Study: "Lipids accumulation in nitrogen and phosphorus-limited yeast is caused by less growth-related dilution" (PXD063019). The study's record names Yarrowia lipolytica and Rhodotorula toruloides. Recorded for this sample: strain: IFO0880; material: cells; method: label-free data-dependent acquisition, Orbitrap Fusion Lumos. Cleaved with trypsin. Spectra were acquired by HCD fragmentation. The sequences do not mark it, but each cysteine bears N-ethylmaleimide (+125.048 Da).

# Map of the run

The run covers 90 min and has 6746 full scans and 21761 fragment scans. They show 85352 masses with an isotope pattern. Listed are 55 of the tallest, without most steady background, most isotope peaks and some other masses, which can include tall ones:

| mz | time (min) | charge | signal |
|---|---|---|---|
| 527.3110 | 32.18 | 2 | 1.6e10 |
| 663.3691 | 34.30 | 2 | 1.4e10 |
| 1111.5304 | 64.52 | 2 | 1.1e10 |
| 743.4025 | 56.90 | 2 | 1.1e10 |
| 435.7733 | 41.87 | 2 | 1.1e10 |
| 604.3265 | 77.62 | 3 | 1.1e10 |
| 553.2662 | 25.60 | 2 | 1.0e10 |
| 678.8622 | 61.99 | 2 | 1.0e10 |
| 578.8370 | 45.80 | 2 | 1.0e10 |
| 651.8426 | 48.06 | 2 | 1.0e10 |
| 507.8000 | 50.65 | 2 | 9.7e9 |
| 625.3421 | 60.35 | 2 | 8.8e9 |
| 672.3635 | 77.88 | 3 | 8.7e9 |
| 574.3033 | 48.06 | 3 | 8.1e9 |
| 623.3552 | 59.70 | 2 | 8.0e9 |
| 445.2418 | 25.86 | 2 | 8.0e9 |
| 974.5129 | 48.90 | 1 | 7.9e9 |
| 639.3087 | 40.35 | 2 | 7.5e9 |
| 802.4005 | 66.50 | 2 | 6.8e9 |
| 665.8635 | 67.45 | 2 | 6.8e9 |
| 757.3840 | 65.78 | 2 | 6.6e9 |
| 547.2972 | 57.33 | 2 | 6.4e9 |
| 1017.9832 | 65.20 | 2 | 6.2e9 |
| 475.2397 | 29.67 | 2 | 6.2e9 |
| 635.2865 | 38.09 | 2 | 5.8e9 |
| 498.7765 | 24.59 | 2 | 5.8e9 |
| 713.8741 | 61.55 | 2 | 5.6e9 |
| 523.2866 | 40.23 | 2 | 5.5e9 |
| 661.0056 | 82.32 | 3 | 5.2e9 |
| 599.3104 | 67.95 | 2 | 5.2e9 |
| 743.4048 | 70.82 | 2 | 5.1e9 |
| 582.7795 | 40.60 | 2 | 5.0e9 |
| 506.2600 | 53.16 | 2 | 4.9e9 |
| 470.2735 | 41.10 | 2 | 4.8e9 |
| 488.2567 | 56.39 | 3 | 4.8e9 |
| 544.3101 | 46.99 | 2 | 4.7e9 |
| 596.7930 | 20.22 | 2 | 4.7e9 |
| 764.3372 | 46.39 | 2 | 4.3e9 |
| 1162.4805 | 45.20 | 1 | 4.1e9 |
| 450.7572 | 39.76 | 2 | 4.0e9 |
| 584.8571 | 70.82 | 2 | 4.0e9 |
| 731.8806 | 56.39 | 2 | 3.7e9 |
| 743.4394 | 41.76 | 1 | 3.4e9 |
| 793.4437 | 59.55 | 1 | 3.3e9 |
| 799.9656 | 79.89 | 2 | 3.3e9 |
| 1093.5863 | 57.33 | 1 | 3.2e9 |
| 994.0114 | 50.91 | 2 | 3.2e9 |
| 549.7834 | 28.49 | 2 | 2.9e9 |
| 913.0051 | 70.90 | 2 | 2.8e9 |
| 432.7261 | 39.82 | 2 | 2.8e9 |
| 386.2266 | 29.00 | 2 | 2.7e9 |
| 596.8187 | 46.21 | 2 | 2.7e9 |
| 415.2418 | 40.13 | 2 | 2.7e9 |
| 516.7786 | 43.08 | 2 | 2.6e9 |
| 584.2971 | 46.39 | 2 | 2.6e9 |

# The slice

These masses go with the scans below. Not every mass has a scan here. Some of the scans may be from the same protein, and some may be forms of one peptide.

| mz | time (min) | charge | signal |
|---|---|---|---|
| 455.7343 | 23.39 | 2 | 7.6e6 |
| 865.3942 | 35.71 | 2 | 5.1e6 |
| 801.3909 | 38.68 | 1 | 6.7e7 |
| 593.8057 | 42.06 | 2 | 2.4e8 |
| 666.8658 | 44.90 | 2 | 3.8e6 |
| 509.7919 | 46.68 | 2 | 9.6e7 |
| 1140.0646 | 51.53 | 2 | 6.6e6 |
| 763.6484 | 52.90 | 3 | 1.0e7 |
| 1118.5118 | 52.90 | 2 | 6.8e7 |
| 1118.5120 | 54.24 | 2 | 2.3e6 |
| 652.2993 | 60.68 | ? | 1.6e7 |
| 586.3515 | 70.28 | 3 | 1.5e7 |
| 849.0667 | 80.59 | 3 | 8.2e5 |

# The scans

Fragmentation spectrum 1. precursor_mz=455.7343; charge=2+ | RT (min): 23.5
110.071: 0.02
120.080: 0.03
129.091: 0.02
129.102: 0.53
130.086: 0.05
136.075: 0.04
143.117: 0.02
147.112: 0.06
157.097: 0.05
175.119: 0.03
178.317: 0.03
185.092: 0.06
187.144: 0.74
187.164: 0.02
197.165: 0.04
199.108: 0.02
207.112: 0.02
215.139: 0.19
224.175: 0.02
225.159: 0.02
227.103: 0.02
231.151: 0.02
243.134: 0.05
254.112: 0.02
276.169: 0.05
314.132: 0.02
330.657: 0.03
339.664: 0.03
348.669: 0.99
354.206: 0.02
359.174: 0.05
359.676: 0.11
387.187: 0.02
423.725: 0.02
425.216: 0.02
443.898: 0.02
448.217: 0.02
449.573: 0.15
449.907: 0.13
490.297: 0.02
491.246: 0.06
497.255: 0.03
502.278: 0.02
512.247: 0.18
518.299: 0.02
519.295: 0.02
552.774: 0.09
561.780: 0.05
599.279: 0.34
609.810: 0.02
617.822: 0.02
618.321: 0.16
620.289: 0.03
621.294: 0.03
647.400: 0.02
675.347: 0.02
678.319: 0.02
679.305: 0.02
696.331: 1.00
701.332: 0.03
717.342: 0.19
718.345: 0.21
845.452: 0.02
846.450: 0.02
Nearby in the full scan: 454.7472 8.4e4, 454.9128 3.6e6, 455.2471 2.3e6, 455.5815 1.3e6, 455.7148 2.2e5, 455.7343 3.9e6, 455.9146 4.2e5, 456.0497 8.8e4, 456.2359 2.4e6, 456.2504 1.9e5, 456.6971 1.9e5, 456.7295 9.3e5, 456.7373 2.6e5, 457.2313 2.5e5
Peptide matches: no peptide assigned

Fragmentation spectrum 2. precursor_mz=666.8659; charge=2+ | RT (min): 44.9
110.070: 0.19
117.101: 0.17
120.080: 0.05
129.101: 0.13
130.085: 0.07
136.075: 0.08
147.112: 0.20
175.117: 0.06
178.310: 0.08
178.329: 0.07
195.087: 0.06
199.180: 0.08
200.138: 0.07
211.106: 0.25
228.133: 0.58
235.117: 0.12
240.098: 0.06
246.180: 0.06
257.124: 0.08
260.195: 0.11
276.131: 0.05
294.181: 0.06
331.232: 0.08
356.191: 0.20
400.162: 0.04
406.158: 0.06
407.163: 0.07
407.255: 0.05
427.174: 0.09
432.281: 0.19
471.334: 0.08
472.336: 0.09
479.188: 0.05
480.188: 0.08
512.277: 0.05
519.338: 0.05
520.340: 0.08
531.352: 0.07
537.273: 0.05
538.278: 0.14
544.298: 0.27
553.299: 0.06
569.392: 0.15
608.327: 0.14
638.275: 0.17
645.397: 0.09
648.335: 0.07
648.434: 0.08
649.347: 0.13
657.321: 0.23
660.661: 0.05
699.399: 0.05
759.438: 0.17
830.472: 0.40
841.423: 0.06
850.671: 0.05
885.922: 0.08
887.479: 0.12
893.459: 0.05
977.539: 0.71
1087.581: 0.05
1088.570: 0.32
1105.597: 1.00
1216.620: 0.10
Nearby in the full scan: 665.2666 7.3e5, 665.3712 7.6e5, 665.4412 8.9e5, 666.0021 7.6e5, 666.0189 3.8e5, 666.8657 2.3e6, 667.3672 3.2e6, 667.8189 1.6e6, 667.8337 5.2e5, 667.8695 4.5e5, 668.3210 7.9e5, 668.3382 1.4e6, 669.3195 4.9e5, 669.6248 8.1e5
Peptide matches:
1) VQQFANNVTALK [99%]
Fragment matches:
m/z 120.08: immonium F
m/z 129.10: y1-H2O
m/z 130.09: y1-NH3
m/z 147.11: y1
m/z 200.14: a2
m/z 211.11: b2-NH3
m/z 228.13: b2
m/z 257.12: QQ internal
m/z 260.20: y2
m/z 276.13: QF internal
m/z 331.23: y3
m/z 356.19: b3
m/z 432.28: y4
m/z 531.35: y5
m/z 544.30: y10-H2O 2+
m/z 553.30: y10 2+
m/z 608.33: y11-H2O 2+
m/z 645.40: y6
m/z 759.44: y7
m/z 830.47: y8
m/z 977.54: y9
m/z 1087.58: y10-H2O
m/z 1088.57: y10-NH3
m/z 1105.60: y10
m/z 1216.62: y11-NH3

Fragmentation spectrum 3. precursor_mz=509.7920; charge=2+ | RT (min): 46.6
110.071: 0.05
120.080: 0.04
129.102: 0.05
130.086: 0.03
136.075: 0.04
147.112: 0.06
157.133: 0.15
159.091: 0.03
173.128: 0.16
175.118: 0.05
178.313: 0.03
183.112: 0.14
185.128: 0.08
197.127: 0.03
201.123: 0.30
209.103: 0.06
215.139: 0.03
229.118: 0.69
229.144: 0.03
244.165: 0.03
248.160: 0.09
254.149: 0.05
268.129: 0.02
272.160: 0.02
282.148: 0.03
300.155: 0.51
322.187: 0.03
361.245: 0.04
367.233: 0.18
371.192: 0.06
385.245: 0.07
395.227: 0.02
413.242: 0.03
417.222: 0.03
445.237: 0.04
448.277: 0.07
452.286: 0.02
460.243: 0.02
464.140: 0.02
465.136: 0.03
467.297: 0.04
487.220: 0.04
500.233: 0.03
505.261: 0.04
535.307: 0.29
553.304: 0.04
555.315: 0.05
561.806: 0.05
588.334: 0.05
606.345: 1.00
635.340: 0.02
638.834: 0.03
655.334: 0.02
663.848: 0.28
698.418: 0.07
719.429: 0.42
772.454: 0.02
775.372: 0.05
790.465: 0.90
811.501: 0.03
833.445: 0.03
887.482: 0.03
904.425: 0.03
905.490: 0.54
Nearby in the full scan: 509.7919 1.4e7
Peptide matches:
1) LDALASSLTK [50%]
2) LDALASSITK [50%]
Leucine and isoleucine cannot be told apart here.
Fragment matches under the best match:
m/z 129.10: y1-H2O
m/z 130.09: y1-NH3
m/z 147.11: y1
m/z 157.13: AL-CO internal
m/z 185.13: AL internal
m/z 197.13: LT-H2O internal
m/z 201.12: a2
m/z 215.14: LT internal
m/z 229.12: b2
m/z 248.16: y2
m/z 272.16: a3
m/z 282.15: b3-H2O
m/z 300.16: b3
m/z 361.25: y3
m/z 371.19: DALA internal
m/z 385.25: a4
m/z 395.23: b4-H2O
m/z 413.24: b4
m/z 448.28: y4
m/z 535.31: y5
m/z 588.33: y6-H2O
m/z 606.35: y6
m/z 719.43: y7
m/z 772.45: y8-H2O
m/z 790.47: y8
m/z 887.48: y9-H2O
m/z 905.49: y9

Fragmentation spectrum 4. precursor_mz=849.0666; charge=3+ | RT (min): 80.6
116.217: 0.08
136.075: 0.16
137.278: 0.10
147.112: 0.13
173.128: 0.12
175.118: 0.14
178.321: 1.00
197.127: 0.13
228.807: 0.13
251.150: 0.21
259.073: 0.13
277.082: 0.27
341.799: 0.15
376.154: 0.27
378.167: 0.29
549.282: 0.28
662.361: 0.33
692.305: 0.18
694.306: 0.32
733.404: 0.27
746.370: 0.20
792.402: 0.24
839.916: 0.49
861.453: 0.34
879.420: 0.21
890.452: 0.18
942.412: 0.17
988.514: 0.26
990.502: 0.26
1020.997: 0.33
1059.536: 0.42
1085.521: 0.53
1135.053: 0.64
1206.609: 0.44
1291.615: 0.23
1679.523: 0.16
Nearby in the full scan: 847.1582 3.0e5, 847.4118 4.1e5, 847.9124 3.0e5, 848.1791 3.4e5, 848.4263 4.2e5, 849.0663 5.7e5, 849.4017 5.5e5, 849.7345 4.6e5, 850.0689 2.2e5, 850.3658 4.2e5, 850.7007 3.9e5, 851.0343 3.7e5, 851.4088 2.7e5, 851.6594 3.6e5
Peptide matches:
1) M[Oxidation]EVEAAEEHLVEATEQAINLM[Oxidation]R [99%]
Fragment matches:
m/z 175.12: y1
m/z 251.15: HL internal
m/z 259.07: b2-H2O
m/z 277.08: b2
m/z 376.15: b3
m/z 549.28: y4
m/z 662.36: y5
m/z 692.31: b12 2+
m/z 733.40: y6
m/z 861.45: y7
m/z 942.41: b17 2+
m/z 990.50: y8
m/z 1021.00: y18 2+
m/z 1085.52: y19 2+
m/z 1135.05: y20 2+
m/z 1291.62: y11

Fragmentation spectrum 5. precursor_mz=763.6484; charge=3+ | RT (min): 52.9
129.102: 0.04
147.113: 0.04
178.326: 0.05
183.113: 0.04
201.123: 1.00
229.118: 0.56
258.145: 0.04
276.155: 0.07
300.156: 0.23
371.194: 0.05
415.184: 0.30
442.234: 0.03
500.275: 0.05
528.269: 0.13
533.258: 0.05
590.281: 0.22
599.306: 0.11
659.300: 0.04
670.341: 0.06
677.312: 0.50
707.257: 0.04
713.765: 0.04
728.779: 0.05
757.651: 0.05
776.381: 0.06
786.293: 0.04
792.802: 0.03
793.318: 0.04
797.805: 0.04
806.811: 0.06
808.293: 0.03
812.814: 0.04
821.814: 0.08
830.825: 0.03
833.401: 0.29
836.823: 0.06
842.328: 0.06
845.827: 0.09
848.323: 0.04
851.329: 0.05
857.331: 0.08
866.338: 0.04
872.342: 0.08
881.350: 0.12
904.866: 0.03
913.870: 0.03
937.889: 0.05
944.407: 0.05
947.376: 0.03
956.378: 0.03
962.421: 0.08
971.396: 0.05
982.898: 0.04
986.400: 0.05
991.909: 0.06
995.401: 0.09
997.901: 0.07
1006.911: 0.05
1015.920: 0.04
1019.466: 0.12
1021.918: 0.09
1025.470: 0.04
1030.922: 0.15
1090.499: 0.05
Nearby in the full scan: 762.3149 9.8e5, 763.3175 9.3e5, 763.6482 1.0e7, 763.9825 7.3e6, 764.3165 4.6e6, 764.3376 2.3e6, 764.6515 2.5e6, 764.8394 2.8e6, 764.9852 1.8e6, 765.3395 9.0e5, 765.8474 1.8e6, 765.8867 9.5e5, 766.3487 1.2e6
Peptide matches: unidentified

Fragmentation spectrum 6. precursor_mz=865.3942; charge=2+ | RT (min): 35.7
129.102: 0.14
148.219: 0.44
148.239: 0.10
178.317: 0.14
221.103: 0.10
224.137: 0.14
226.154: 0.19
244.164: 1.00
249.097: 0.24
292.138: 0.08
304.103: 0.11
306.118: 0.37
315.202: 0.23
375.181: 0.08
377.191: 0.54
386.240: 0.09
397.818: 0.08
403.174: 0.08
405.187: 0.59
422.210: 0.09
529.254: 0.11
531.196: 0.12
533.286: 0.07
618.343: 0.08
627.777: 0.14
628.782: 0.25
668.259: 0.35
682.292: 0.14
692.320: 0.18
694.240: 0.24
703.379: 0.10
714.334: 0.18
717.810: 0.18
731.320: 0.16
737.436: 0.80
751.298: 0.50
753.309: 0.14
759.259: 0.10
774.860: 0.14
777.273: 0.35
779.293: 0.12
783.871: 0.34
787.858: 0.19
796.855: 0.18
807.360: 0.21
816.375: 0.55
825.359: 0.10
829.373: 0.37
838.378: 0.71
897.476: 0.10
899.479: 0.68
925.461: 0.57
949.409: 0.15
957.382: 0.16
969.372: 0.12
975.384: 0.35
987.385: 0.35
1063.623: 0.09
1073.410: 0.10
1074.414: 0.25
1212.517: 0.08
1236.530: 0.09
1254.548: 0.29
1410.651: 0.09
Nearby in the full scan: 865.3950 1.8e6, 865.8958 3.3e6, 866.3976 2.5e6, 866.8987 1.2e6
Peptide matches: no peptide assigned

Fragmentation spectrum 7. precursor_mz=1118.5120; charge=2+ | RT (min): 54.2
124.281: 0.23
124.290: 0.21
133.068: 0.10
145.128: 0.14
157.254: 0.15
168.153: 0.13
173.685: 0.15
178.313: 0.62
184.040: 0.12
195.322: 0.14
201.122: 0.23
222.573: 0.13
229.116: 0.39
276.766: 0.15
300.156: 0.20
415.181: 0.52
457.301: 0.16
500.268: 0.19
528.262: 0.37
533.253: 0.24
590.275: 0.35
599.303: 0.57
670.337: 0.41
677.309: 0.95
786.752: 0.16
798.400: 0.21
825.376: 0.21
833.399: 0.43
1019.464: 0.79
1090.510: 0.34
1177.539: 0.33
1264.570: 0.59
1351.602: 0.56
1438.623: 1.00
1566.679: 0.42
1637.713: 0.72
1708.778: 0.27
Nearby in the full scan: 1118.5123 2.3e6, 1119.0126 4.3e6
Peptide matches:
1) DLADLAAQSSSSAGEGVSGGAEEK [99%]
Fragment matches:
m/z 201.12: a2
m/z 229.12: b2
m/z 300.16: b3
m/z 415.18: b4
m/z 500.27: a5
m/z 528.26: b5
m/z 533.25: y5
m/z 590.28: y6
m/z 599.30: b6
m/z 670.34: b7
m/z 677.31: y7
m/z 798.40: b8
m/z 833.40: y9
m/z 1019.46: y11
m/z 1090.51: y12
m/z 1177.54: y13
m/z 1264.57: y14
m/z 1351.60: y15
m/z 1438.62: y16
m/z 1566.68: y17
m/z 1637.71: y18
m/z 1708.78: y19

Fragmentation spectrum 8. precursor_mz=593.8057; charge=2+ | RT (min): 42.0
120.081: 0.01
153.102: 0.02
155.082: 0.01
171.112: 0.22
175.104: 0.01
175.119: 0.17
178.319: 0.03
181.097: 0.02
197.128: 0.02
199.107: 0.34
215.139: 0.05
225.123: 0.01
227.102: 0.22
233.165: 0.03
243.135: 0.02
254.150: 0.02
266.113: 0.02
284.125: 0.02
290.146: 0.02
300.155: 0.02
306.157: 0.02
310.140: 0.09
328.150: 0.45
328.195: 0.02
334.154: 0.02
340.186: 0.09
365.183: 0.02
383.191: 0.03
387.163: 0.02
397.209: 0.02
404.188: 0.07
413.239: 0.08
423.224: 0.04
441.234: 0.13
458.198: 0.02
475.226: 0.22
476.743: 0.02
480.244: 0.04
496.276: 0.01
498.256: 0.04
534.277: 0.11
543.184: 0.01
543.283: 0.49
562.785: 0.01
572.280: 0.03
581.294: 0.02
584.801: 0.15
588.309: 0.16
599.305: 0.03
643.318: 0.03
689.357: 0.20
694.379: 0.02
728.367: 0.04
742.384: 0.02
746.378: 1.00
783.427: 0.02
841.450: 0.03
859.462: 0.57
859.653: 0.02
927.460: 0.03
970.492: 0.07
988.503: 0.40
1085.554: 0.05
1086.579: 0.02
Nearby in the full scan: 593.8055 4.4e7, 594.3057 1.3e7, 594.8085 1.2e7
Peptide matches:
1) TPELGTLANDR [99%]
Fragment matches:
m/z 171.11: a2
m/z 175.12: y1
m/z 181.10: b2-H2O
m/z 197.13: TL-H2O internal
m/z 199.11: b2
m/z 215.14: TL internal
m/z 225.12: EL-H2O internal
m/z 227.10: PE internal
m/z 243.14: EL internal
m/z 290.15: y2
m/z 300.16: a3
m/z 310.14: b3-H2O
m/z 328.15: b3
m/z 340.19: PEL internal
m/z 365.18: y7-NH3 2+
m/z 387.16: y3-NH3
m/z 397.21: PELG internal
m/z 404.19: y3
m/z 413.24: a4
m/z 423.22: b4-H2O
m/z 441.23: b4
m/z 458.20: y4-NH3
m/z 475.23: y4
m/z 480.24: b5-H2O
m/z 498.26: b5
m/z 534.28: y10-H2O 2+
m/z 543.28: y10 2+
m/z 581.29: b6-H2O
m/z 584.80: precursor-H2O 2+
m/z 588.31: y5
m/z 599.31: b6
m/z 689.36: y6
m/z 694.38: b7-H2O
m/z 728.37: y7-H2O
m/z 746.38: y7
m/z 783.43: b8
m/z 841.45: y8-H2O
m/z 859.46: y8
m/z 970.49: y9-H2O
m/z 988.50: y9
m/z 1085.55: y10

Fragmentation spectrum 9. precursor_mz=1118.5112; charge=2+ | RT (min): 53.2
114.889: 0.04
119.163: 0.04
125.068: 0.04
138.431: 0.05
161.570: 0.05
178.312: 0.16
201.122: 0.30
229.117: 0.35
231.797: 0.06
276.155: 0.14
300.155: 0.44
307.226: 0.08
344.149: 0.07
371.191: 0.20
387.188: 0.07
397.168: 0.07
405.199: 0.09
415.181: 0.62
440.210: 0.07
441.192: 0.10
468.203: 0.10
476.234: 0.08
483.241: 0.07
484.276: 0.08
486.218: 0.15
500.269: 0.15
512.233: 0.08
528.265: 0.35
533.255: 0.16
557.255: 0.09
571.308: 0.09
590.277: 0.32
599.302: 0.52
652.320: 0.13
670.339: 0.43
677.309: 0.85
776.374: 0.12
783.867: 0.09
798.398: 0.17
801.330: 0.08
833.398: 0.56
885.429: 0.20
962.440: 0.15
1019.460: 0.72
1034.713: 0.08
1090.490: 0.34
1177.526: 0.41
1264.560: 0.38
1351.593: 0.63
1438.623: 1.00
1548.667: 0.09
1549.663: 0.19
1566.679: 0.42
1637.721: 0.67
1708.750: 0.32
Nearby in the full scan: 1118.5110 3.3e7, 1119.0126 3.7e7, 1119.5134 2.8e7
Same precursor as scan 7. Shared peaks include scan 7's y12, y13, y14, y15, y16, y17, y18 and y19.
Peptide matches:
1) DLADLAAQSSSSAGEGVSGGAEEK [99%]
Fragment matches:
m/z 201.12: a2
m/z 229.12: b2
m/z 276.16: y2
m/z 300.16: b3
m/z 371.19: ADLA internal
m/z 387.19: y3-H2O
m/z 397.17: b4-H2O
m/z 405.20: y3
m/z 415.18: b4
m/z 476.23: y4
m/z 500.27: a5
m/z 528.27: b5
m/z 533.26: y5
m/z 571.31: a6
m/z 590.28: y6
m/z 599.30: b6
m/z 670.34: b7
m/z 677.31: y7
m/z 776.37: y8
m/z 798.40: b8
m/z 833.40: y9
m/z 885.43: b9
m/z 962.44: y10
m/z 1019.46: y11
m/z 1090.49: y12
m/z 1177.53: y13
m/z 1264.56: y14
m/z 1351.59: y15
m/z 1438.62: y16
m/z 1548.67: y17-H2O
m/z 1549.66: y17-NH3
m/z 1566.68: y17
m/z 1637.72: y18
m/z 1708.75: y19

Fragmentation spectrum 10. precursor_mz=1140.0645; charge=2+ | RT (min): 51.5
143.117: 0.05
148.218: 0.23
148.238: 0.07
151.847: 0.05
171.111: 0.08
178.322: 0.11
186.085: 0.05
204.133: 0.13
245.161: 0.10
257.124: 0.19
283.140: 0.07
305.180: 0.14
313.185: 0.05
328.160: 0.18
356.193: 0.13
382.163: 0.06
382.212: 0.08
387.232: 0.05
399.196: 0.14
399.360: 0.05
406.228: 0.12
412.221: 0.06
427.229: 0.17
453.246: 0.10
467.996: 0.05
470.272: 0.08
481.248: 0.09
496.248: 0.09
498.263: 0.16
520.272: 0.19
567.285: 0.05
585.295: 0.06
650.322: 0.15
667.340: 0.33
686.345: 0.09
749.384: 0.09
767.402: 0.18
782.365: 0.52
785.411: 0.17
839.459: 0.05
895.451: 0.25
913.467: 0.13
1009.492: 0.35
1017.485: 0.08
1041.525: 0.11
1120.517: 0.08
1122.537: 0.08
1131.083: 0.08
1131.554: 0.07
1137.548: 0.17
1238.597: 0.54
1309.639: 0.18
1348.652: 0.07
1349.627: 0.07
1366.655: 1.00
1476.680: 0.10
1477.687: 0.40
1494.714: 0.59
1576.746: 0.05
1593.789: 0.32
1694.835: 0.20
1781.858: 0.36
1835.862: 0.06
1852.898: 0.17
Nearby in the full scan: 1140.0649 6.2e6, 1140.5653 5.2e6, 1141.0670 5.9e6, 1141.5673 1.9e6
Peptide matches:
1) VAGQAASTVQGATQNIDFNTTGK [99%]
Fragment matches:
m/z 143.12: a2
m/z 171.11: b2
m/z 186.09: GQ internal
m/z 204.13: y2
m/z 257.12: AGQ internal
m/z 305.18: y3
m/z 328.16: AGQA internal
m/z 356.19: b4
m/z 406.23: y4
m/z 427.23: b5
m/z 470.27: a6
m/z 498.26: b6
m/z 520.27: y5
m/z 567.29: b7-H2O
m/z 585.30: b7
m/z 667.34: y6
m/z 686.35: b8
m/z 767.40: b9-H2O
m/z 782.37: y7
m/z 785.41: b9
m/z 895.45: y8
m/z 913.47: b10
m/z 1009.49: y9
m/z 1017.49: y20-H2O 2+
m/z 1041.53: b12
m/z 1120.52: y10-NH3
m/z 1131.55: precursor-NH3 2+
m/z 1137.55: y10
m/z 1238.60: y11
m/z 1309.64: y12
m/z 1348.65: y13-H2O
m/z 1349.63: y13-NH3
m/z 1366.66: y13
m/z 1477.69: y14-NH3
m/z 1494.71: y14
m/z 1576.75: y15-NH3
m/z 1593.79: y15
m/z 1694.84: y16
m/z 1781.86: y17
m/z 1835.86: y18-NH3
m/z 1852.90: y18

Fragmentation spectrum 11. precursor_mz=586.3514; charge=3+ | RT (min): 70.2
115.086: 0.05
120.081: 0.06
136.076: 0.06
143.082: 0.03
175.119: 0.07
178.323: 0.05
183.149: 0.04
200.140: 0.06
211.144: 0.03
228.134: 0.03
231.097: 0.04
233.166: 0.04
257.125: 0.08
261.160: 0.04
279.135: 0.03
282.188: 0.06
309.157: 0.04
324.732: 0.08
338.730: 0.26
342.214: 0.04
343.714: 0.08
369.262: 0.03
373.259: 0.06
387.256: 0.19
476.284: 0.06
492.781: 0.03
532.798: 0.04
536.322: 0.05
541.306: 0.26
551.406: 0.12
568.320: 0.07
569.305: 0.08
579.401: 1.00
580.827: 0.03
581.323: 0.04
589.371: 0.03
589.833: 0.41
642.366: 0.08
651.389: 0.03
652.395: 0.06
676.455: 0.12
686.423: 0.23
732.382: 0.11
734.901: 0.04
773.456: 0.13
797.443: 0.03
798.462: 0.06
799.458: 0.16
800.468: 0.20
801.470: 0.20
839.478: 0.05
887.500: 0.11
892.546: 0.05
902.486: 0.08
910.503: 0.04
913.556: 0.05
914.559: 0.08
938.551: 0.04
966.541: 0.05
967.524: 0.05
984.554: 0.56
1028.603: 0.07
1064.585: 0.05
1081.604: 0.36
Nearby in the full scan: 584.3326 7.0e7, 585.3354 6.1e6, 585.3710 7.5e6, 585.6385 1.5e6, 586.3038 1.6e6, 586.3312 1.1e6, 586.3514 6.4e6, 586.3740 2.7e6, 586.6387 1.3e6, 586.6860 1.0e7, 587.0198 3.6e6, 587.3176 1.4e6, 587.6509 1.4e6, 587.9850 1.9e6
Peptide matches:
1) LRVPLPPPNSPLSTLR [99%]
Fragment matches:
m/z 175.12: y1
m/z 183.15: PL-CO internal
m/z 211.14: PL internal
m/z 309.16: PPN internal
m/z 338.73: b6 2+
m/z 343.71: y6 2+
m/z 369.26: b3
m/z 387.26: b7 2+
m/z 476.28: y4
m/z 492.78: y9 2+
m/z 532.80: y10-NH3 2+
m/z 536.32: b10 2+
m/z 541.31: y10 2+
m/z 551.41: a5
m/z 579.40: b5
m/z 580.83: y11-H2O 2+
m/z 581.32: y11-NH3 2+
m/z 589.37: y5
m/z 589.83: y11 2+
m/z 676.46: b6
m/z 686.42: y6
m/z 773.46: y7
m/z 887.50: y8
m/z 966.54: y9-H2O
m/z 967.52: y9-NH3
m/z 984.55: y9
m/z 1064.59: y10-NH3
m/z 1081.60: y10

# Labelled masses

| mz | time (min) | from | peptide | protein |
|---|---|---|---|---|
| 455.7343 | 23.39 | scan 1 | no label | - |
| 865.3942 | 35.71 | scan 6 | no label | - |
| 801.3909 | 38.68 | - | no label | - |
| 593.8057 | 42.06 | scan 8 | TPELGTLANDR | dynamin GTPase (A0A511KQ26) |
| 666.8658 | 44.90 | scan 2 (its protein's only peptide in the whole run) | VQQFANNVTALK | Proteophosphoglycan ppg4 (A0A2T0AIG8) (rests on one peptide) |
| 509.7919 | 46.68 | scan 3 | LDALASSLTK (I or L uncertain) | dynamin GTPase (A0A511KQ26) |
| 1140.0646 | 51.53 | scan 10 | VAGQAASTVQGATQNIDFNTTGK | Cytoplasmic protein (A0A2T0A457) |
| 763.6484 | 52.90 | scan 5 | no label | - |
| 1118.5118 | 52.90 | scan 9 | DLADLAAQSSSSAGEGVSGGAEEK | BAG domain-containing protein (A0A2T0AE40) |
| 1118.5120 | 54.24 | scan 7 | DLADLAAQSSSSAGEGVSGGAEEK | BAG domain-containing protein (A0A2T0AE40) |
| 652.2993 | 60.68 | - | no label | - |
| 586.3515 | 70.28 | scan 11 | LRVPLPPPNSPLSTLR | BAG domain-containing protein (A0A2T0AE40) |
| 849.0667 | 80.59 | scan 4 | M[Oxidation]EVEAAEEHLVEATEQAINLM[Oxidation]R | Cytoplasmic protein (A0A2T0A457) |

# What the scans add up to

- Scans 3 and 8: 2 peptides of dynamin GTPase (Rt10032_c21g6494, A0A511KQ26). These scans cover residues 608-618 and 633-642 of its 950 residues.
- Scans 4 and 10: 2 peptides of Cytoplasmic protein (AAT19DRAFT_16726, A0A2T0A457). These scans cover residues 34-56 and 249-270 of its 1057 residues.
- Scans 7, 9 and 11: 2 peptides of BAG domain-containing protein (AAT19DRAFT_13298, A0A2T0AE40). These scans cover residues 114-129 and 224-247 of its 368 residues.